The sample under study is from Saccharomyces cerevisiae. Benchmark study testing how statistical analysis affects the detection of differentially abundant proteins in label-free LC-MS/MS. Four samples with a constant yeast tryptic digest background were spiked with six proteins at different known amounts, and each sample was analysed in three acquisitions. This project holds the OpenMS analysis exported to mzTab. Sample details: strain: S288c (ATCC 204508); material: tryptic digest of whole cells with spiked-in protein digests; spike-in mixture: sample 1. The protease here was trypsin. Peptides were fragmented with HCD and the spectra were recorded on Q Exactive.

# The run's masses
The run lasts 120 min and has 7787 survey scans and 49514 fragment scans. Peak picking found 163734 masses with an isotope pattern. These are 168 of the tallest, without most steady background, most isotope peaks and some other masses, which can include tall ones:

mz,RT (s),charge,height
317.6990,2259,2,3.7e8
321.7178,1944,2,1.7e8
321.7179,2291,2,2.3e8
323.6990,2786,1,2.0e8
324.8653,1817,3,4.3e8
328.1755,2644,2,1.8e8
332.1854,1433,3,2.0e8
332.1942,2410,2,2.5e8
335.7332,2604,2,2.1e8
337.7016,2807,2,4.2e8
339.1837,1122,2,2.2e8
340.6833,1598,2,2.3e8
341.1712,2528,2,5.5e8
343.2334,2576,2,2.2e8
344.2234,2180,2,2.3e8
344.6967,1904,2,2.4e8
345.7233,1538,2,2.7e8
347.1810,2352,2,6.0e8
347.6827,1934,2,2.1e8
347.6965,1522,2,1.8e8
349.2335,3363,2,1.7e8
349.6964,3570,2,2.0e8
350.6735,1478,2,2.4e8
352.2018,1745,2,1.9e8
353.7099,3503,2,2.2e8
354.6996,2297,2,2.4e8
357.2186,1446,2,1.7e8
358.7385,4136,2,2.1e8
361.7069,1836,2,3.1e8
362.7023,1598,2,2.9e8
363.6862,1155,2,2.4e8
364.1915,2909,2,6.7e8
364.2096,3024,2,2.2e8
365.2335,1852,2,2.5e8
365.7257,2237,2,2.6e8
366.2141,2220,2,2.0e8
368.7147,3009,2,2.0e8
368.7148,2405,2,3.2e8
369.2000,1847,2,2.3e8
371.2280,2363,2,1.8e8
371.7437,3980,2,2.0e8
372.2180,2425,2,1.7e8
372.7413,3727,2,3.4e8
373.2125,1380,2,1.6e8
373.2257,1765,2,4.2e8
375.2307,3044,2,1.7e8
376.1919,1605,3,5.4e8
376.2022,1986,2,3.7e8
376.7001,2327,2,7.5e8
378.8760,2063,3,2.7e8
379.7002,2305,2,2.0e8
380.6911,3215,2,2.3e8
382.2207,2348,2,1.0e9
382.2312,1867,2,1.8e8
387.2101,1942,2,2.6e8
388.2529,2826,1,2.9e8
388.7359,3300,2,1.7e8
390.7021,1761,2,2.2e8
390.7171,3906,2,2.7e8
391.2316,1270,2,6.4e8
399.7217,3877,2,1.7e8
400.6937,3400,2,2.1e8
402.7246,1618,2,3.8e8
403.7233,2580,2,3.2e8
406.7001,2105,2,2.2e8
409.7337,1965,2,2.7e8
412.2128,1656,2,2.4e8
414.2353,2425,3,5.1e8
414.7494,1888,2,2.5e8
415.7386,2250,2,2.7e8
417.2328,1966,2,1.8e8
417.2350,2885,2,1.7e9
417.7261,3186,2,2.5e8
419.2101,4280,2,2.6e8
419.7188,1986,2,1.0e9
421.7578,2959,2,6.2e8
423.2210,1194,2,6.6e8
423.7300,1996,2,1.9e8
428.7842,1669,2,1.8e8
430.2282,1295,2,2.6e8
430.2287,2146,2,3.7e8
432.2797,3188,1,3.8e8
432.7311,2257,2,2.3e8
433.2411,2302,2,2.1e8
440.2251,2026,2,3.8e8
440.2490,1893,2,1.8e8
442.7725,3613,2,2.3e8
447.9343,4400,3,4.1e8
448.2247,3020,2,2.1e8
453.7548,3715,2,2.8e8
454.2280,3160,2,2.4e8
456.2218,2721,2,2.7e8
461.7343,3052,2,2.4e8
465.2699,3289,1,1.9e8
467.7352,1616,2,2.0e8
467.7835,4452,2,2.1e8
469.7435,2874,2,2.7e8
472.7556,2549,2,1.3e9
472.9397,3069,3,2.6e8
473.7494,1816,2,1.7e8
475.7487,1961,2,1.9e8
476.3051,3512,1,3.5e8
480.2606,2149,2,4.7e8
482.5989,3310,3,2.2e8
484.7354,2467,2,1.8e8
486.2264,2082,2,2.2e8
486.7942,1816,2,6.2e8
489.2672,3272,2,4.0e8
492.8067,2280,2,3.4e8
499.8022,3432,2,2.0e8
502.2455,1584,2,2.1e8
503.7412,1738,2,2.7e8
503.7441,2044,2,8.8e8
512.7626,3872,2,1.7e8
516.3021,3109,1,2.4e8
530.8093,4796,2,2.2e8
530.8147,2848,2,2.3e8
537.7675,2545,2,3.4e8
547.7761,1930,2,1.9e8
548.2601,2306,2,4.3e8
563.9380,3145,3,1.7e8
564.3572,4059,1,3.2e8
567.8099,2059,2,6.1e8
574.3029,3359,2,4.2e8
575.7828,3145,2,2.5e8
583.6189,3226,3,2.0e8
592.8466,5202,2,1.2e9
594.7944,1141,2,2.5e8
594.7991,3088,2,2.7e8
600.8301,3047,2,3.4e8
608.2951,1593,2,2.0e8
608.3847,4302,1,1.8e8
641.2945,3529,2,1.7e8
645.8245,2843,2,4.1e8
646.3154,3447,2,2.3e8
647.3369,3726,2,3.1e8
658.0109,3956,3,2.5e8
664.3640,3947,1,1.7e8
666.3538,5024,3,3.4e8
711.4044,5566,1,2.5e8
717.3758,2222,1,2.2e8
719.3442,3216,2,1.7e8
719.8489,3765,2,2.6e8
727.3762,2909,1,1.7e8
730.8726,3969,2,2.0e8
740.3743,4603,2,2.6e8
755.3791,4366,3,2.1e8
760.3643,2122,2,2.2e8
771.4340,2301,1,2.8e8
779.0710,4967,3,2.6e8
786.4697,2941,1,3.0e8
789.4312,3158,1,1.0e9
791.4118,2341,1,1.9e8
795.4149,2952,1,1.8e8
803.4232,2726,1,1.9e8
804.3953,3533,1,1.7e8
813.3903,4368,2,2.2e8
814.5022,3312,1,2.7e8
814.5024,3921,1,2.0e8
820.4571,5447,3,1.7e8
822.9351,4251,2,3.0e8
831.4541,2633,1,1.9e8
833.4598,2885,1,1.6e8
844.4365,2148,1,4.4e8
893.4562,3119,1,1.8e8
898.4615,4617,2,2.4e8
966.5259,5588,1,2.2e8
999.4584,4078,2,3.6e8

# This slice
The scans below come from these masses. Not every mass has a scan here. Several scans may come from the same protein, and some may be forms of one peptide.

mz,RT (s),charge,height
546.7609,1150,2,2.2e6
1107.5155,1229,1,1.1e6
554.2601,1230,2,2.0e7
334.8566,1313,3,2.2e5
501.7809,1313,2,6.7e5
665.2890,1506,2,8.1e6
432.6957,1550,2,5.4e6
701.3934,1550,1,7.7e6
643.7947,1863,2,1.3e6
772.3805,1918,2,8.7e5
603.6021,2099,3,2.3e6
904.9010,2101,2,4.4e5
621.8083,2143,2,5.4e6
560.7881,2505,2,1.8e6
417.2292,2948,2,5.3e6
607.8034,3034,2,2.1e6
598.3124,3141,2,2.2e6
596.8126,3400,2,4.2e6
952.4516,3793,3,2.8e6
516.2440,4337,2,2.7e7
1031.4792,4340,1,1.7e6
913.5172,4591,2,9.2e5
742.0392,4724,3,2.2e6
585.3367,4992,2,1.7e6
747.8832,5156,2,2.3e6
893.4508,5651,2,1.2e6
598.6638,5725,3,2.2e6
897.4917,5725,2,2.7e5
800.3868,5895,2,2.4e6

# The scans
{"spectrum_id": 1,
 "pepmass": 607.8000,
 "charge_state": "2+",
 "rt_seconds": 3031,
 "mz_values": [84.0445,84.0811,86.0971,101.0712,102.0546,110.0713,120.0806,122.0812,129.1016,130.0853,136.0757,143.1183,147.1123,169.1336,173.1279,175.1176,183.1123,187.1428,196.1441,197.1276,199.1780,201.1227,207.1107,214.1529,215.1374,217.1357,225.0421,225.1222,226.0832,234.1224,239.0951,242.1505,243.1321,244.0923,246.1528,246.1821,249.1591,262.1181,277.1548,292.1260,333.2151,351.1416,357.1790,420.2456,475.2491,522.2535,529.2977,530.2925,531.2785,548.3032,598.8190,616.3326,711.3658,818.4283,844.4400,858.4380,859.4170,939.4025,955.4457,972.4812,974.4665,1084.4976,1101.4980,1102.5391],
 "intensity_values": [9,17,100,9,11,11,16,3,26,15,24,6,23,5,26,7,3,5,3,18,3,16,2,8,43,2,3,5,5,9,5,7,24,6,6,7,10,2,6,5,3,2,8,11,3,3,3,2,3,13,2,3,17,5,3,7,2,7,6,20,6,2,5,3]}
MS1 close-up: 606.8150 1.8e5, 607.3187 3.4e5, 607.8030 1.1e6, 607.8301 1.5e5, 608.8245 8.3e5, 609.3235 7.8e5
Fragment assignments:
ion	m/z
y1 +K	147.1123
y2 +V	246.1821
y3 +S	333.2151
y4 +S	420.2456
y5 +Q	548.3032
y6 +Y	711.3658
y7 +F	858.4380
y8 +N	972.4812
b2 +IE	243.1321
b3 +N	357.1790
y1-H2O	129.1016
y1-NH3	130.0853
y5-H2O	530.2925
y5-NH3	531.2785
y8-NH3	955.4457
y9-NH3	1084.4976
b2-H2O	225.1222
a2	215.1374
internal EN-H2O	226.0832
internal NF-CO	234.1224
internal EN	244.0923
internal NF	262.1181
Imm-E-H2O	84.0445
Imm-K-NH3	84.0811
Imm-L/I	86.0971
Imm-Q	101.0712
Imm-E	102.0546
Imm-F	120.0806
Imm-Y	136.0757
Proposed peptide: IENFYQSSVK
Chance of being right: 90%
From: Serine/threonine-protein kinase CBK1 (CBK1, P53894)

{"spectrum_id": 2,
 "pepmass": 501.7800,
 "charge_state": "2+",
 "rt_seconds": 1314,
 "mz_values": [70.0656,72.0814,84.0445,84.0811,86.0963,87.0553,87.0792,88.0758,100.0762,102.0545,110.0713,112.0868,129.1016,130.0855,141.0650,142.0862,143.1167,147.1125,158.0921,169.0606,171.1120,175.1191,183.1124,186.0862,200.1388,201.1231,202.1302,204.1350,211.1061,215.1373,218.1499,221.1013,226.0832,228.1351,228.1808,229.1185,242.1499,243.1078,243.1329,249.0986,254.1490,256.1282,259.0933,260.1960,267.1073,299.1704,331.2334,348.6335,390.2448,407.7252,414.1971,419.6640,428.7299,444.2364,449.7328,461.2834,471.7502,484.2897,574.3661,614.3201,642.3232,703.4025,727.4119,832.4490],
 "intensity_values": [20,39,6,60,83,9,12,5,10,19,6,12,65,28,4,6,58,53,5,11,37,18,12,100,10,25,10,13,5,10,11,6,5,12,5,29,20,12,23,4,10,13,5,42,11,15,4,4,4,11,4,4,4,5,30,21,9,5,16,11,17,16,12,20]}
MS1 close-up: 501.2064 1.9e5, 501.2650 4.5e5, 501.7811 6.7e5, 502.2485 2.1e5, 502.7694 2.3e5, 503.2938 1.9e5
Fragment assignments:
ion	m/z
y1 +K	147.1125
y3 +SR	390.2448
y4 +A	461.2834
y5 +I	574.3661
y6 +E	703.4025
y7 +E	832.4490
b2 +AV	171.1120
b8^2+	428.7299
y1-H2O	129.1016
y1-NH3	130.0855
y7-H2O^2+	407.7252
a2	143.1167
Imm-V	72.0814
Imm-E-H2O	84.0445
Imm-K-NH3	84.0811
Imm-L/I	86.0963
Imm-E	102.0545
Imm-R-NH3	112.0868
Proposed peptide: AVEEIASRK
Chance of being right: 90%
From: Protein SLY1 (SLY1, P22213)

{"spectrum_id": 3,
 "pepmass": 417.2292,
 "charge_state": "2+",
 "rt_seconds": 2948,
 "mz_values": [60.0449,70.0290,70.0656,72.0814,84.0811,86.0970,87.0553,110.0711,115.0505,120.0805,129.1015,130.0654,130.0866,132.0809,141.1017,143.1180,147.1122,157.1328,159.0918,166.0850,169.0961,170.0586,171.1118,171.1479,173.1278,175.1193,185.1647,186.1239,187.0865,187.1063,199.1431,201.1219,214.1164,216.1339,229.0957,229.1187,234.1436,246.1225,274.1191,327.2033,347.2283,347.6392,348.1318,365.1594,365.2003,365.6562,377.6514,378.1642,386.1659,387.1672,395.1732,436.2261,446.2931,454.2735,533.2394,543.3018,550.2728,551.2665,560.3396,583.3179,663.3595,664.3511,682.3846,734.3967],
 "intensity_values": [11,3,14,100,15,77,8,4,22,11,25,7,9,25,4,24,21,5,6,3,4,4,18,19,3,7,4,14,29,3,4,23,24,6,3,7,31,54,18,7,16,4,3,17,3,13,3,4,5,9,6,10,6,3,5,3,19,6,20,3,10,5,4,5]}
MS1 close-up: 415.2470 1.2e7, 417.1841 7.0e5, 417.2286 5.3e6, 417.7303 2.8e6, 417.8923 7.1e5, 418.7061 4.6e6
Fragment assignments:
ion	m/z
y1 +K	147.1122
y2 +S	234.1436
y3 +I	347.2283
y4 +V	446.2931
y5 +N	560.3396
b2 +SW	274.1191
y1-H2O	129.1015
y1-NH3	130.0866
y2-H2O	216.1339
y6-NH3^2+	365.2003
a1	60.0449
a2	246.1225
internal IS-CO	173.1278
internal NV-CO	186.1239
internal IS	201.1219
internal NV	214.1164
internal NVI	327.2033
Imm-V	72.0814
Imm-K-NH3	84.0811
Imm-L/I	86.0970
Imm-N	87.0553
Imm-W	159.0918
Proposed peptide: SWNVISK
Chance of being right: 99%
From: Mitochondrial import inner membrane translocase subunit TIM13 (TIM13, P53299)

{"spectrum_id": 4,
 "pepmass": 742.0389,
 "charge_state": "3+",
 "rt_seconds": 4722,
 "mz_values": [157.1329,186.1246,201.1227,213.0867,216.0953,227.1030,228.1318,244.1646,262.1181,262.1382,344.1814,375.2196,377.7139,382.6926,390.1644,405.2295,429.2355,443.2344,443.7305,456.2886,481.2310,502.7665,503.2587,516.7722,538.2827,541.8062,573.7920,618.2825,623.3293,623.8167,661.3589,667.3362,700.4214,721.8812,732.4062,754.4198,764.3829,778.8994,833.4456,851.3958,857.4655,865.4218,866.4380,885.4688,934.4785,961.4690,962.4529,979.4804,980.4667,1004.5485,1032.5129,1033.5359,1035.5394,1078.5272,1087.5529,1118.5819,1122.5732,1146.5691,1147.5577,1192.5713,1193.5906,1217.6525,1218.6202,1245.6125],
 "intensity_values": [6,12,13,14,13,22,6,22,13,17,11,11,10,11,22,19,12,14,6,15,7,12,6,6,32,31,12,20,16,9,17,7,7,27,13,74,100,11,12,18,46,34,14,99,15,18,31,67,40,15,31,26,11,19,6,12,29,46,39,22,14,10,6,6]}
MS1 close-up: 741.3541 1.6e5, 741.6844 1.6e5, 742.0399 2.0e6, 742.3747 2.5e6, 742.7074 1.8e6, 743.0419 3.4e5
Fragment assignments:
ion	m/z
y2 +DK	262.1382
y3 +L	375.2196
y4 +Y	538.2827
y5 +E	667.3362
y6 +P	764.3829
y6^2+	382.6926
y7 +T	865.4218
y8 +N	979.4804
y9 +V	1078.5272
y10 +N	1192.5713
b2 +LS	201.1227
b4 +VR	456.2886
b7 +PSN	754.4198
b7^2+	377.7139
b8 +M	885.4688
b8^2+	443.2344
b9 +F	1032.5129
b9^2+	516.7722
b10 +N	1146.5691
b10^2+	573.7920
b11^2+ +V	623.3293
y8-H2O	961.4690
y8-NH3	962.4529
y8-H2O^2+	481.2310
a8	857.4655
a10	1118.5819
internal NT	216.0953
internal PE	227.1030
internal FN	262.1181
internal PEY	390.1644
Proposed peptide: LSVRPSNMFNVNTPEYLDK
Chance of being right: 99%
From: Histone deacetylase RPD3 (RPD3, P32561)

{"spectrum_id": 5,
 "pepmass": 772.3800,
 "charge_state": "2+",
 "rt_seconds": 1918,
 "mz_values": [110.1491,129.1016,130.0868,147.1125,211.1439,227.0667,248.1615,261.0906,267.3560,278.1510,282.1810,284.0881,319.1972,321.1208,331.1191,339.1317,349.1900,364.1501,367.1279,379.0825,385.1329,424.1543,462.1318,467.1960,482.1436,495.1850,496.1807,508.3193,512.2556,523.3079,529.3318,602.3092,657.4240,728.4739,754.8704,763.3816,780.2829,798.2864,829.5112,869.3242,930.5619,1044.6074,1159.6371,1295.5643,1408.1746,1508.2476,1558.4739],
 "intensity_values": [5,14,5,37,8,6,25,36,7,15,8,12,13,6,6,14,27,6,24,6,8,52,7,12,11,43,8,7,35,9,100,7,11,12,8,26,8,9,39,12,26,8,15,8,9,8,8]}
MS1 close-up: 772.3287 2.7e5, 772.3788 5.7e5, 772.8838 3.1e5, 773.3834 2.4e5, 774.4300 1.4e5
Fragment assignments:
ion	m/z
y1 +K	147.1125
y2 +T	248.1615
y3 +A	319.1972
y5 +PL	529.3318
y6 +K	657.4240
y7 +A	728.4739
y8 +T	829.5112
y9 +T	930.5619
y10 +N	1044.6074
y11 +D	1159.6371
b2 +EN[-17.0265]	227.0667
b3 +G	284.0881
b4 +T	385.1329
y1-H2O	129.1016
y1-NH3	130.0868
b4-H2O	367.1279
b5-H2O	482.1436
b8-H2O	798.2864
b9-H2O	869.3242
precursor-H2O^2+	763.3816
internal PL	211.1439
internal PLA	282.1810
Proposed peptide: EN[-17.0265]GTDNTTAKPLATK
Chance of being right: 70%
From: Protein SLY1 (SLY1, P22213), if the peptide is right

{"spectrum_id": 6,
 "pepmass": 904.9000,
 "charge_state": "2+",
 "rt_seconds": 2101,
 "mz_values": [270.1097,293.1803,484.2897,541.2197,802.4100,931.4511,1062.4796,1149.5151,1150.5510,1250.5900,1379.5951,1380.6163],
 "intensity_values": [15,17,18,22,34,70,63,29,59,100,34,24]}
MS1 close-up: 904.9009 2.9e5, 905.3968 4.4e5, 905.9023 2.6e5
Fragment assignments:
ion	m/z
y4	484.2897
y8	802.4100
y9 +E	931.4511
y10 +M	1062.4796
y11 +S	1149.5151
y12 +T	1250.5900
y13 +E	1379.5951
b6-H2O	541.2197
Proposed peptide: AATDAETSMESGSSSHLK
Chance of being right: 90%
From: Divalent cation/proton antiporter GDT1 (GDT1, P38301)

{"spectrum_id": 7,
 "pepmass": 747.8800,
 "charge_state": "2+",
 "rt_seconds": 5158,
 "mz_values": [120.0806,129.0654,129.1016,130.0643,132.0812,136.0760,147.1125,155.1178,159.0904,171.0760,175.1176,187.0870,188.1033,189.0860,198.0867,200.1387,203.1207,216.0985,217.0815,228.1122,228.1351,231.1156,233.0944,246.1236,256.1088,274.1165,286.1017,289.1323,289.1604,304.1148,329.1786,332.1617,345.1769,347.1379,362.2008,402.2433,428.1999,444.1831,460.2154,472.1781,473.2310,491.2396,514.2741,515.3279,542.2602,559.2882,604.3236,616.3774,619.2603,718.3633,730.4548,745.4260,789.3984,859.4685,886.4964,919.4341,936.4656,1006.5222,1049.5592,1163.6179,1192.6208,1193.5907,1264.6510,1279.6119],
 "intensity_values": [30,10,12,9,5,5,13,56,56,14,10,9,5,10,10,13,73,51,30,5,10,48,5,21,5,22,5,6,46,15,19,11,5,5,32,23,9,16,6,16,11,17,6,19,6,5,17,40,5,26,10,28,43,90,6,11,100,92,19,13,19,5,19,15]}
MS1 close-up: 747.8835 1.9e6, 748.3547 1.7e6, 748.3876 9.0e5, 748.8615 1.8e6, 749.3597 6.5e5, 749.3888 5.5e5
Fragment assignments:
ion	m/z
y1 +K	147.1125
y3 +NT	362.2008
y4 +E	491.2396
y5 +L	604.3236
y6 +N	718.3633
y7 +A	789.3984
y8 +F	936.4656
y9 +I	1049.5592
y10 +N	1163.6179
y11 +T	1264.6510
b2 +VM	231.1156
b3 +T	332.1617
b5 +NI	559.2882
y1-H2O	129.1016
y3-NH3	345.1769
y4-H2O	473.2310
y8-NH3	919.4341
b4-H2O	428.1999
b5-NH3	542.2602
a2	203.1207
internal TNI	329.1786
internal MTN	347.1379
Imm-F	120.0806
Proposed peptide: VMTNIFANLENTK
Chance of being right: 99%
From: Histone deacetylase RPD3 (RPD3, P32561)

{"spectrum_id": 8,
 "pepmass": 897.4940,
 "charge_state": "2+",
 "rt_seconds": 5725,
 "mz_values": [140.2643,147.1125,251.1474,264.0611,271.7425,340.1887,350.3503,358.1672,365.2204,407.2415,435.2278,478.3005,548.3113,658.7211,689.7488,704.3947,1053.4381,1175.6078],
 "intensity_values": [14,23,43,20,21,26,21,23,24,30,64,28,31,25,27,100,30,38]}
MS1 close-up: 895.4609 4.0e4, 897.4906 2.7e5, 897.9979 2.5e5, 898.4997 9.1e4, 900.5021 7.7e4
Fragment assignments:
ion	m/z
y1 +K	147.1125
y3 +FA	365.2204
y4 +I	478.3005
y6 +PE	704.3947
y11	1175.6078
b4	435.2278
b5 +L	548.3113
a4	407.2415
internal IH	251.1474
Proposed peptide: SPIHLAGLSDVPEIFAK
Chance of being right: 90%
From: Alcohol dehydrogenase 5 (ADH5, P38113)

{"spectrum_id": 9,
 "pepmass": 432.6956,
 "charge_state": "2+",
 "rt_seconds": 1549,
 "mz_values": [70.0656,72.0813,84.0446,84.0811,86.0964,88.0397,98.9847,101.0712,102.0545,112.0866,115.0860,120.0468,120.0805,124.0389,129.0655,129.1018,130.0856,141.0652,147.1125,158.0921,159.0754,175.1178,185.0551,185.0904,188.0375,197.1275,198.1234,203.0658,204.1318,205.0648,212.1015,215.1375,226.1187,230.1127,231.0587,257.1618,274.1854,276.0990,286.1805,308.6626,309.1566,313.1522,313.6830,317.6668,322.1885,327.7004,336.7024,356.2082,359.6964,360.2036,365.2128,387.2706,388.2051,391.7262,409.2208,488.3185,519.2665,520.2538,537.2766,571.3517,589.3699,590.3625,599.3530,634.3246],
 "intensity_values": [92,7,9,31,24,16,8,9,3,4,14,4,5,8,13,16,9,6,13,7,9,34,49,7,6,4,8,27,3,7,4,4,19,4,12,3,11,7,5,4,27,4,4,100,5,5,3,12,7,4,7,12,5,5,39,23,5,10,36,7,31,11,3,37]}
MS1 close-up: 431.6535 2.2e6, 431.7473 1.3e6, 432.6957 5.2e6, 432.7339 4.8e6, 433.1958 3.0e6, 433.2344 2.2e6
Fragment assignments:
ion	m/z
y1 +R	175.1178
y2 +F	322.1885
y3 +S	409.2208
y4 +Q	537.2766
y5 +P	634.3246
y5^2+	317.6668
b2 +DD	231.0587
y1-NH3	158.0921
y4-H2O	519.2665
y4-NH3	520.2538
y5-H2O^2+	308.6626
y5-NH3^2+	309.1566
a1	88.0397
a2	203.0658
internal PQ-CO	198.1234
internal PQ	226.1187
Imm-P	70.0656
Imm-Q-NH3	84.0446
Imm-Q	101.0712
Imm-R-NH3	112.0866
Imm-F	120.0805
Proposed peptide: DDPQSFR
Chance of being right: 98%
From: Protein transport protein SEC23 (SEC23, P15303)

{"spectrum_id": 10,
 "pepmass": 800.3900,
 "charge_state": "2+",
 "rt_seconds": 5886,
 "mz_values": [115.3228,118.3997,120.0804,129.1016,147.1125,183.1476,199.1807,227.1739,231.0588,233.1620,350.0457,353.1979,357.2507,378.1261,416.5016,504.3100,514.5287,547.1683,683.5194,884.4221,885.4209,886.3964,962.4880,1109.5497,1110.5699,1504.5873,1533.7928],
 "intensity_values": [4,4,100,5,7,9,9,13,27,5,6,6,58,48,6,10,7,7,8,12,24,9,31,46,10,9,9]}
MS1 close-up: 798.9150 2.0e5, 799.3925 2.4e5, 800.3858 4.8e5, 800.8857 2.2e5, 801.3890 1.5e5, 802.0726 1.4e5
Fragment assignments:
ion	m/z
y1 +K	147.1125
y3 +PL	357.2507
y4 +F	504.3100
y8	962.4880
y9 +F	1109.5497
b2 +DD	231.0588
b3 +F	378.1261
y1-H2O	129.1016
Imm-F	120.0804
Proposed peptide: DDFLFTNDQFPLK
Chance of being right: 99%
From: 3'(2'),5'-bisphosphate nucleotidase (MET22, P32179)

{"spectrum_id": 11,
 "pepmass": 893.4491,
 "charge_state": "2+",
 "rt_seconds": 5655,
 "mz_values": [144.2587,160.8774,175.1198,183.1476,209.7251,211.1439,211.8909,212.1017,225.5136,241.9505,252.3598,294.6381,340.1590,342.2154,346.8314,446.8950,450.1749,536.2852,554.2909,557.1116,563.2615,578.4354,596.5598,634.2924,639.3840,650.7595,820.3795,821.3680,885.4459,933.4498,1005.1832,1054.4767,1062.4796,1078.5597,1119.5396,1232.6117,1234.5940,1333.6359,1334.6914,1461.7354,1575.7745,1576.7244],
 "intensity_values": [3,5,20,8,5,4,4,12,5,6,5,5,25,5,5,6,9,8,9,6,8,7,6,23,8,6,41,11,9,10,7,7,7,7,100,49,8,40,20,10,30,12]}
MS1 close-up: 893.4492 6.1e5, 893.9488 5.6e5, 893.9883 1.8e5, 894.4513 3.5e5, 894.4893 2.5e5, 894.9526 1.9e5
Fragment assignments:
ion	m/z
y1 +R	175.1198
y3 +C[+57.0215]D	450.1749
y4 +L	563.2615
y5 +A	634.2924
y6 +W	820.3795
y7 +I	933.4498
y9 +GE	1119.5396
y10 +L	1232.6117
y11 +T	1333.6359
y12 +Q	1461.7354
y13 +N	1575.7745
b2 +LP	211.1439
b5 +NQT	554.2909
b5-H2O	536.2852
a2	183.1476
internal PN	212.1017
Proposed peptide: LPNQTLGEIWALC[+57.0215]DR
Chance of being right: 99%
From: EH domain-containing and endocytosis protein 1 (EDE1, P34216)

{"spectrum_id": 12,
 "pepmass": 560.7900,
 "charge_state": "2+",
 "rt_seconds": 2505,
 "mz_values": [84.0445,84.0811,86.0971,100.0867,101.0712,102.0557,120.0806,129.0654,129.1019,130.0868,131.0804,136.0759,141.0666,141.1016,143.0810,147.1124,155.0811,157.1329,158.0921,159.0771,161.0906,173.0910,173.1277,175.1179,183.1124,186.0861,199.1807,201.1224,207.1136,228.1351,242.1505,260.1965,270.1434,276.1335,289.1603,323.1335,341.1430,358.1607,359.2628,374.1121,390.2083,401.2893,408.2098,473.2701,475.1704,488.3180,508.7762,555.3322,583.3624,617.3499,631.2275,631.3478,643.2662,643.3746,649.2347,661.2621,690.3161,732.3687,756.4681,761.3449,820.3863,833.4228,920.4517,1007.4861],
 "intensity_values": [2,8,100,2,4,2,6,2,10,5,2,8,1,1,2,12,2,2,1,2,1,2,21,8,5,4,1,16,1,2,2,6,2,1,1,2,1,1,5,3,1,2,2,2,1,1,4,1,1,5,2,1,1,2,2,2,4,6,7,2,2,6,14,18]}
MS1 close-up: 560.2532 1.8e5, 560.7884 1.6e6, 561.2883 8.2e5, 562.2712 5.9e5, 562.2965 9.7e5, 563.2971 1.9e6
Fragment assignments:
ion	m/z
y1 +K	147.1124
y2 +L	260.1965
y3 +V	359.2628
y5 +EE	617.3499
y6 +D	732.3687
y7 +T	833.4228
y8 +S	920.4517
y9 +S	1007.4861
b2 +IS	201.1224
y1-H2O	129.1019
y1-NH3	130.0868
y7-H2O^2+	408.2098
b2-H2O	183.1124
b3-H2O	270.1434
a2	173.1277
internal EEV	358.1607
Imm-E-H2O	84.0445
Imm-K-NH3	84.0811
Imm-L/I	86.0971
Imm-E	102.0557
Proposed peptide: ISSTDEEVLK
Chance of being right: 99%
From: Peroxisomal membrane protein PEX30 (PEX30, Q06169)

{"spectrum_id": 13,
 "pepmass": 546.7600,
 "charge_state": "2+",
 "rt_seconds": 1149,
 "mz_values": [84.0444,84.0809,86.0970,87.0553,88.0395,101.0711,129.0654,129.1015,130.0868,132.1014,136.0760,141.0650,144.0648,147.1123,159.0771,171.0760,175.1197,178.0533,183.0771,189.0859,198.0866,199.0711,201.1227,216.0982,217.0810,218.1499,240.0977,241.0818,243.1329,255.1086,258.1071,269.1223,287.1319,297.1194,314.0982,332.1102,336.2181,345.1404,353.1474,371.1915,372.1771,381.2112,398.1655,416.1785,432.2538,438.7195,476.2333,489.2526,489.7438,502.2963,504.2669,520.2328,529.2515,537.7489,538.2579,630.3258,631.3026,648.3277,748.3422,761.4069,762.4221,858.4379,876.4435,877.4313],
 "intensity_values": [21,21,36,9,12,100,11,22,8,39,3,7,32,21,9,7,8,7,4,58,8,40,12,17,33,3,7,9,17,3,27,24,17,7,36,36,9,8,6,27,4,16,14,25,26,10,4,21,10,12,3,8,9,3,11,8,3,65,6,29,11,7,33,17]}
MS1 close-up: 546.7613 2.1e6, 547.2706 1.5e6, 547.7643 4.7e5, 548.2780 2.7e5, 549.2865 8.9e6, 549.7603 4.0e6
Fragment assignments:
ion	m/z
y1 +K	147.1123
y3 +RE	432.2538
y5 +TD	648.3277
y6 +L	761.4069
y6^2+	381.2112
y7 +D	876.4435
y7^2+	438.7195
y8^2+ +T	489.2526
b2 +DT	217.0810
b3 +D	332.1102
y1-H2O	129.1015
y1-NH3	130.0868
y5-H2O	630.3258
y5-NH3	631.3026
y7-H2O	858.4379
b2-H2O	199.0711
b3-H2O	314.0982
a1	88.0395
a2	189.0859
precursor-H2O^2+	537.7489
precursor-NH3^2+	538.2579
Imm-E-H2O	84.0444
Imm-K-NH3	84.0809
Imm-L/I	86.0970
Proposed peptide: DTDLTDREK
Chance of being right: 99%
From: EH domain-containing and endocytosis protein 1 (EDE1, P34216)

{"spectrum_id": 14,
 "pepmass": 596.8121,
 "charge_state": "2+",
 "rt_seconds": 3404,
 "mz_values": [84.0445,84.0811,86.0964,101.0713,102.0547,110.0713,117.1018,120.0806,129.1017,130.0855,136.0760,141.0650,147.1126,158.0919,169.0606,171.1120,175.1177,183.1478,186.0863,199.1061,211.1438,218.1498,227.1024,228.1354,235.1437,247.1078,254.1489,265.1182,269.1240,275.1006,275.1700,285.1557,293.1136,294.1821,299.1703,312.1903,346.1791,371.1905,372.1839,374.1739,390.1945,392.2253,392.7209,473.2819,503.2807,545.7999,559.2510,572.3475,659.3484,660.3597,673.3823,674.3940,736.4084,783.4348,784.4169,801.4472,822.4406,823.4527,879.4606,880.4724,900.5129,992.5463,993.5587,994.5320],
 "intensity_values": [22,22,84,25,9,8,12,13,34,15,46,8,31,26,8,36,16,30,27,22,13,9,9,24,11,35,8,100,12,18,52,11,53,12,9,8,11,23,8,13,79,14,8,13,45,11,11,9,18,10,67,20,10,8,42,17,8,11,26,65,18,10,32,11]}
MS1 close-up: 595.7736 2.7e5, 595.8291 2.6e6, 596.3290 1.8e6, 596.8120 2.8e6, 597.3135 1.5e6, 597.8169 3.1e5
Fragment assignments:
ion	m/z
y1 +K	147.1126
y2 +A	218.1498
y3 +G	275.1700
y8	801.4472
y9 +V	900.5129
b2 +EY	293.1136
y1-H2O	129.1017
y1-NH3	130.0855
y4-NH3	372.1839
y8-H2O	783.4348
y8-NH3	784.4169
y8-H2O^2+	392.2253
b2-H2O	275.1006
b3-H2O	374.1739
a1	102.0547
a2	265.1182
internal LNG	285.1557
Imm-E-H2O	84.0445
Imm-K-NH3	84.0811
Imm-L/I	86.0964
Imm-Y	136.0760
Proposed peptide: EYVEGILNGAK
Chance of being right: 85%
From: Tryptophan synthase (TRP5, P00931) (or a close relative)

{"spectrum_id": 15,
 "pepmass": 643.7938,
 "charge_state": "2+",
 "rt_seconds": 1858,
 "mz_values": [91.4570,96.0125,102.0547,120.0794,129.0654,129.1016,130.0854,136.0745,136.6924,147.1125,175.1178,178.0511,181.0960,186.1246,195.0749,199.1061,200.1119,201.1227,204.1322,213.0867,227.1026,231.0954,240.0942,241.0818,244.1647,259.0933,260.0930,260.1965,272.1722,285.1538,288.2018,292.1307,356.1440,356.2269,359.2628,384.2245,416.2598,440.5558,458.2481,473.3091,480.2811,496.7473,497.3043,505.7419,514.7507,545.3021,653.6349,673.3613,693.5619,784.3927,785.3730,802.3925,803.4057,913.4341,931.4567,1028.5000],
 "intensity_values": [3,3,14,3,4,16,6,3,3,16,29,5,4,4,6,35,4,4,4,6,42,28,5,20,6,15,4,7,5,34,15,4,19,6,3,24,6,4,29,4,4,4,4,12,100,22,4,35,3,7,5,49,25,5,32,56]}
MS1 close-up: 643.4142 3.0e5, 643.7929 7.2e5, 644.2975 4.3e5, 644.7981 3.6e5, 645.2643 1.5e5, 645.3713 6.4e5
Fragment assignments:
ion	m/z
y1 +R	175.1178
y2 +L	288.2018
y3 +Q	416.2598
y4 +E	545.3021
y5 +Q	673.3613
y6 +E	802.3925
y7 +E	931.4567
y8 +P	1028.5000
y8^2+	514.7507
b2 +EE	259.0933
b3 +P	356.1440
y6-H2O	784.3927
y6-NH3	785.3730
y7-H2O	913.4341
y8-H2O^2+	505.7419
b2-H2O	241.0818
a1	102.0547
a2	231.0954
internal EP-CO	199.1061
internal EP	227.1026
internal EP-CO 13C	200.1119
Proposed peptide: EEPEEQEQLR
Chance of being right: 99%
From: EH domain-containing and endocytosis protein 1 (EDE1, P34216)

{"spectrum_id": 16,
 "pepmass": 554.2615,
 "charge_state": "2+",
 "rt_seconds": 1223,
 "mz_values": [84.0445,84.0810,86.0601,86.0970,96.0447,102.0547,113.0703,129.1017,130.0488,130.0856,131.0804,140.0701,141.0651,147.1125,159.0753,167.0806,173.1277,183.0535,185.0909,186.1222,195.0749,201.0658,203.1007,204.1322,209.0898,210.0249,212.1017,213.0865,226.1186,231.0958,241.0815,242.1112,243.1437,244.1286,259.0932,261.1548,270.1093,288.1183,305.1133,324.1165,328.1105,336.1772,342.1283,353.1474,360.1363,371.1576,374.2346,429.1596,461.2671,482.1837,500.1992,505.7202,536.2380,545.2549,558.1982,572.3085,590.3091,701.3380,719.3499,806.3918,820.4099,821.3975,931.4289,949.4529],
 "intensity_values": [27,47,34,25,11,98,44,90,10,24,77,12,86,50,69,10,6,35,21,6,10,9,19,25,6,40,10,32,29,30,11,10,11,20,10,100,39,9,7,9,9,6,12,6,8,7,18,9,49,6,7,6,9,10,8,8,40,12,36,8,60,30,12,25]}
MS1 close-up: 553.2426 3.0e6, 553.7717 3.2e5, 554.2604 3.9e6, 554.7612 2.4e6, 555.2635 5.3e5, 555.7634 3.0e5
Fragment assignments:
ion	m/z
y1 +K	147.1125
y2 +N	261.1548
y3 +I	374.2346
y4 +S	461.2671
y5 +E	590.3091
y6 +E	719.3499
y7 +T	820.4099
y8 +E	949.4529
b2 +GT	159.0753
b3 +E	288.1183
y1-H2O	129.1017
y1-NH3	130.0856
y2-H2O	243.1437
y2-NH3	244.1286
y5-H2O	572.3085
y6-H2O	701.3380
y8-H2O	931.4289
b2-H2O	141.0651
b3-H2O	270.1093
b4-H2O	371.1576
b5-H2O	500.1992
a2	131.0804
precursor-H2O^2+	545.2549
internal TE-CO	203.1007
internal TE-H2O	213.0865
internal TE	231.0958
internal EE-H2O	241.0815
internal EE	259.0932
internal ETE-H2O	342.1283
internal ETE	360.1363
Imm-E-H2O	84.0445
Imm-K-NH3	84.0810
Imm-L/I	86.0970
Imm-E	102.0547
Proposed peptide: GTETEESINK
Chance of being right: 99%
From: Guanylate kinase (GUK1, P15454)

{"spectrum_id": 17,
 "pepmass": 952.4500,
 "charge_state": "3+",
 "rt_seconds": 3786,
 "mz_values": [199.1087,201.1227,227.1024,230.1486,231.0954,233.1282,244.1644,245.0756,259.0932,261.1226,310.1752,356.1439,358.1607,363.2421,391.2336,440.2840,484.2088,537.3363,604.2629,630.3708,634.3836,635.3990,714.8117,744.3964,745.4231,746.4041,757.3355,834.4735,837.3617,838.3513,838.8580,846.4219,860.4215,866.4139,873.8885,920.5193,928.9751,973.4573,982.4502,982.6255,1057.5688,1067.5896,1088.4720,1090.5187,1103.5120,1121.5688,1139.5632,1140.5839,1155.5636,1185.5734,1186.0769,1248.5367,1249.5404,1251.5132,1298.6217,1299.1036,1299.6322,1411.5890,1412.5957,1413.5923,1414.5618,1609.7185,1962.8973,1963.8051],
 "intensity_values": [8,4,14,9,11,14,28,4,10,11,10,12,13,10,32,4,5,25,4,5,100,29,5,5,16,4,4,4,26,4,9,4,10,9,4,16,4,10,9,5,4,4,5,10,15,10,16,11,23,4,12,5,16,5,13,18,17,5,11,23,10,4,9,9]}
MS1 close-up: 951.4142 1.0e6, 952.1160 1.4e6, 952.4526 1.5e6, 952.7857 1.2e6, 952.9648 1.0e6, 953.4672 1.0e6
Fragment assignments:
ion	m/z
y2 +PK	244.1644
y4 +PV	440.2840
y5 +P	537.3363
y6 +P	634.3836
y9 +SAQ	920.5193
y10 +F	1067.5896
y21^2+	1185.5734
y23^2+ +PE	1298.6217
b2 +EE	259.0932
b3 +P	356.1439
y7-NH3	745.4231
a2	231.0954
internal PPPV	391.2336
y21^2+ 13C	1186.0769
Proposed peptide: EEPEEQEQLRESSDTFSAQPPPVPK picked at isotope +1
Chance of being right: 90%
From: EH domain-containing and endocytosis protein 1 (EDE1, P34216)

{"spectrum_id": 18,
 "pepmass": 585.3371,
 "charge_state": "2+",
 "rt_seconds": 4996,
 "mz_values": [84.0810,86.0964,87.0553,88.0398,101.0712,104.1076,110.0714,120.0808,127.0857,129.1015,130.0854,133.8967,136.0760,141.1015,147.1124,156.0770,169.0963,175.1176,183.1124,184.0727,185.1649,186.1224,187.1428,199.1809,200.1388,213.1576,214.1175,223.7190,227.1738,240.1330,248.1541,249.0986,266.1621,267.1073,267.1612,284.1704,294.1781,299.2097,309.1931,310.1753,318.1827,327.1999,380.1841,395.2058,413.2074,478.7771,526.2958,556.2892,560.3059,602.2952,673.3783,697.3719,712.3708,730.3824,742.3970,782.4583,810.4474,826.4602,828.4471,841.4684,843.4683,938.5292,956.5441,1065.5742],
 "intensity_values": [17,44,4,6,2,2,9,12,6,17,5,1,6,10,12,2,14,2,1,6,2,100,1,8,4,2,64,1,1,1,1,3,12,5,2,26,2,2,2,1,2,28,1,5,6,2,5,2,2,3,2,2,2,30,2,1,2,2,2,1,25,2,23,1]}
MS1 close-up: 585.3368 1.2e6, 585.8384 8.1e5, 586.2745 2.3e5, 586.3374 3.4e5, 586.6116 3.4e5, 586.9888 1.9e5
Fragment assignments:
ion	m/z
y1 +K	147.1124
y2 +H	284.1704
y3 +E	413.2074
y4 +L	526.2958
y6 +GF	730.3824
y7 +L	843.4683
y8 +L	956.5441
y8^2+	478.7771
b2 +NV	214.1175
b3 +L	327.1999
y1-H2O	129.1015
y1-NH3	130.0854
y2-H2O	266.1621
y3-H2O	395.2058
y6-H2O	712.3708
y8-H2O	938.5292
b3-H2O	309.1931
b3-NH3	310.1753
a1	87.0553
a2	186.1224
a3	299.2097
internal VL-CO	185.1649
internal LL-CO	199.1809
internal VL	213.1576
internal LL	227.1738
internal EH-H2O	249.0986
internal EH	267.1073
Imm-K-NH3	84.0810
Imm-L/I	86.0964
Imm-H	110.0714
Imm-F	120.0808
Proposed peptide: NVLLGFLEHK
Chance of being right: 99%
From: Golgin IMH1 (IMH1, Q06704)

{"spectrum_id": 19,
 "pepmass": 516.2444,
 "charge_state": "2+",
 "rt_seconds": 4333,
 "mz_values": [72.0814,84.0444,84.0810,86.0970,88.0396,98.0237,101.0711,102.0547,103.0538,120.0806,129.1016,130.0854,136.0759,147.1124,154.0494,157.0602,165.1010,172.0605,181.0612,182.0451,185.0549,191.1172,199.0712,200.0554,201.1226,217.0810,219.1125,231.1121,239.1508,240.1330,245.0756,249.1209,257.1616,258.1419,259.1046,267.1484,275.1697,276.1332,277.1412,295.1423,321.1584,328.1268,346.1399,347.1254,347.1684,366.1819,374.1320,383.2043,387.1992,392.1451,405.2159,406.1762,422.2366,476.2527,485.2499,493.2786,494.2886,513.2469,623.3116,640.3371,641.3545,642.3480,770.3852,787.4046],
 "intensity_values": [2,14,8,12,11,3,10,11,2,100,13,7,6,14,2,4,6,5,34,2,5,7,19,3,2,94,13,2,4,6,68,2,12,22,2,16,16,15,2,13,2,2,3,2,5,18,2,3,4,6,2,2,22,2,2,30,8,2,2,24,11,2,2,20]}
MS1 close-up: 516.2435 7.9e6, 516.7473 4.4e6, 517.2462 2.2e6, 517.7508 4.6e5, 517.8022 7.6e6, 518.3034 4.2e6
Fragment assignments:
ion	m/z
y1 +K	147.1124
y2 +Q	275.1697
y3 +F	422.2366
y4 +A	493.2786
y5 +F	640.3371
y6 +F	787.4046
b2 +DE	245.0756
b3 +F	392.1451
y1-H2O	129.1016
y1-NH3	130.0854
y2-H2O	257.1616
y2-NH3	258.1419
y3-NH3	405.2159
y4-NH3	476.2527
y5-NH3	623.3116
y6-NH3	770.3852
b3-H2O	374.1320
a1	88.0396
a2	217.0810
internal FA-CO	191.1172
internal FA	219.1125
internal FF-CO	267.1484
internal FQ	276.1332
internal FF	295.1423
internal AFQ	347.1684
internal FFA	366.1819
internal FFAF	513.2469
Imm-E-H2O	84.0444
Imm-K-NH3	84.0810
Imm-Q	101.0711
Imm-E	102.0547
Imm-F	120.0806
Proposed peptide: DEFFAFQK
Chance of being right: 99%
From: Tryptophan synthase (TRP5, P00931)

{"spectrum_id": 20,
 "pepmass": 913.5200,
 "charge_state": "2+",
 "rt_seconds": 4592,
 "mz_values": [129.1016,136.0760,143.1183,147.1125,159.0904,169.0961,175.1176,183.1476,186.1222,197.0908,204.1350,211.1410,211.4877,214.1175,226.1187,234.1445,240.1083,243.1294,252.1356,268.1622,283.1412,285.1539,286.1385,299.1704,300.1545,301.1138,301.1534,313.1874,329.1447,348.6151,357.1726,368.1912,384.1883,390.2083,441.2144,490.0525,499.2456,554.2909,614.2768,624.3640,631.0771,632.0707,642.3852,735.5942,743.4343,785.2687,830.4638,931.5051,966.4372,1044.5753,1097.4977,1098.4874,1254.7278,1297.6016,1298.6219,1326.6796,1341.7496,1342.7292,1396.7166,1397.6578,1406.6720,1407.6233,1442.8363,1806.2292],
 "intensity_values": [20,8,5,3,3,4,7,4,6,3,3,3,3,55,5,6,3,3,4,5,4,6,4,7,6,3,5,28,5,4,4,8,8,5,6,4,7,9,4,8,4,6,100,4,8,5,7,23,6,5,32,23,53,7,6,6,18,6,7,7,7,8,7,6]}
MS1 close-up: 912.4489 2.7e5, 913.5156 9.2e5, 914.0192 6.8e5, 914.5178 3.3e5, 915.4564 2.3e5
Fragment assignments:
ion	m/z
y1 +K	147.1125
y2 +S	234.1445
y6	642.3852
y7 +T	743.4343
y8 +S	830.4638
y9 +T	931.5051
y10 +L	1044.5753
y12 +PL	1254.7278
y13 +S	1341.7496
y14 +T	1442.8363
b2 +VN	214.1175
b3 +V	313.1874
y1-H2O	129.1016
y6-H2O	624.3640
b2-NH3	197.0908
b6-H2O	554.2909
a2	186.1222
internal NVA	285.1539
internal TSP	286.1385
Proposed peptide: VNVATSPLLTSTPPTISK
Chance of being right: 90%
From: Peroxisomal membrane protein PEX30 (PEX30, Q06169)

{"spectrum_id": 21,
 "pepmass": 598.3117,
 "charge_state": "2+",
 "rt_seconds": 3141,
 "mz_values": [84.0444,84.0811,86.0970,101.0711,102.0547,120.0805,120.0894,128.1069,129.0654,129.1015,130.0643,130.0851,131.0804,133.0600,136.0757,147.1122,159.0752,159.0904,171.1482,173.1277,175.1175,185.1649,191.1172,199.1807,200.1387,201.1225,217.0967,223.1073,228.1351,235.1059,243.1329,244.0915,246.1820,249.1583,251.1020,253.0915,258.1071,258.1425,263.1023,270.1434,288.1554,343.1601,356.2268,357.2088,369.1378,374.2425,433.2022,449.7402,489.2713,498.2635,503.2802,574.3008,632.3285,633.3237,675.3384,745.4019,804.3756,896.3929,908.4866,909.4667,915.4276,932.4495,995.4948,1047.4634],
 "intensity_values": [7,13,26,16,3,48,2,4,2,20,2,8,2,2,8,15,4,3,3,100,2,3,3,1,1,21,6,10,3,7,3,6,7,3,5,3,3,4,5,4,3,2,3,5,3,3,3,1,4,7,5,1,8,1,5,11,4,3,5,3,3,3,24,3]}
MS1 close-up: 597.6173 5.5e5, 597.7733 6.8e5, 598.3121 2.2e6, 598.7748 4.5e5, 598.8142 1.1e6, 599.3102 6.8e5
Fragment assignments:
ion	m/z
y1 +K	147.1122
y2 +V	246.1820
y3 +Q	374.2425
y4 +E	503.2802
y5 +E	632.3285
y6 +L	745.4019
y7 +Y	908.4866
y8 +S	995.4948
y8^2+	498.2635
b2 +TV	201.1225
b3 +S	288.1554
y1-H2O	129.1015
y1-NH3	130.0851
y3-H2O	356.2268
y3-NH3	357.2088
b3-H2O	270.1434
b4-H2O	433.2022
b6-H2O	675.3384
b7-H2O	804.3756
b8-H2O	932.4495
a2	173.1277
internal QV-CO	200.1387
internal SY-CO	223.1073
internal QV	228.1351
internal LE	243.1329
internal SY	251.1020
internal EQ	258.1071
Imm-E-H2O	84.0444
Imm-K-NH3	84.0811
Imm-L/I	86.0970
Imm-Q	101.0711
Imm-E	102.0547
Imm-Y	136.0757
Proposed peptide: TVSYLEEQVK
Chance of being right: 99%
From: Golgin IMH1 (IMH1, Q06704)

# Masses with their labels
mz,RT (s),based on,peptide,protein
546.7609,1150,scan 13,DTDLTDREK,EDE1
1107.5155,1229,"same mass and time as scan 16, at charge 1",GTETEESINK,GUK1
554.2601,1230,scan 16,GTETEESINK,GUK1
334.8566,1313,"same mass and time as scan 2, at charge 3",AVEEIASRK,SLY1
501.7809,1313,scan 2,AVEEIASRK,SLY1
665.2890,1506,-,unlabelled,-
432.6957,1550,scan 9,DDPQSFR,SEC23
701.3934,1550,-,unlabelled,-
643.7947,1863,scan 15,EEPEEQEQLR,EDE1
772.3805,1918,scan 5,EN[-17.0265]GTDNTTAKPLATK (uncertain),"SLY1, if the peptide is right"
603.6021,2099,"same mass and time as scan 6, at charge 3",AATDAETSMESGSSSHLK,GDT1
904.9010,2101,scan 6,AATDAETSMESGSSSHLK,GDT1
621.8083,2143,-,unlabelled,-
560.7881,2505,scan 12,ISSTDEEVLK,PEX30
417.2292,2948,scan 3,SWNVISK,TIM13
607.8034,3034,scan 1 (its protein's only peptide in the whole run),IENFYQSSVK,CBK1 (rests on one peptide)
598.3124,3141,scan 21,TVSYLEEQVK,IMH1
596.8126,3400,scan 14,EYVEGILNGAK,TRP5 (or a close relative)
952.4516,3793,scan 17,EEPEEQEQLRESSDTFSAQPPPVPK picked at isotope +1,EDE1
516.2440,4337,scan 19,DEFFAFQK,TRP5
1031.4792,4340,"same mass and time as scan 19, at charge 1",DEFFAFQK,TRP5
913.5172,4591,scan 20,VNVATSPLLTSTPPTISK,PEX30
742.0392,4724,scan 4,LSVRPSNMFNVNTPEYLDK,RPD3
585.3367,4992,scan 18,NVLLGFLEHK,IMH1
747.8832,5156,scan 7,VMTNIFANLENTK,RPD3
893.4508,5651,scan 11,LPNQTLGEIWALC[+57.0215]DR,EDE1
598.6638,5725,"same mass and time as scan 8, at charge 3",SPIHLAGLSDVPEIFAK,ADH5
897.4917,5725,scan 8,SPIHLAGLSDVPEIFAK,ADH5
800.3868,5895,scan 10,DDFLFTNDQFPLK,MET22

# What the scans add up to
- Scans 4 and 7: 2 peptides of Histone deacetylase RPD3 (RPD3, P32561). These scans cover residues 353-384 of its 433 residues.
- Scans 11, 13, 15 and 17: 4 peptides of EH domain-containing and endocytosis protein 1 (EDE1, P34216). These scans cover residues 167-181, 499-523 and 809-817 of its 1381 residues.
- Scans 12 and 20: 2 peptides of Peroxisomal membrane protein PEX30 (PEX30, Q06169). These scans cover residues 56-73 and 482-491 of its 523 residues.
- Scans 14 and 19: 2 peptides of Tryptophan synthase (TRP5, P00931). These scans cover residues 256-266 and 273-280 of its 707 residues. 1 of the peptides could also come from a close relative.
- Scans 18 and 21: 2 peptides of Golgin IMH1 (IMH1, Q06704). These scans cover residues 518-527 and 873-882 of its 911 residues.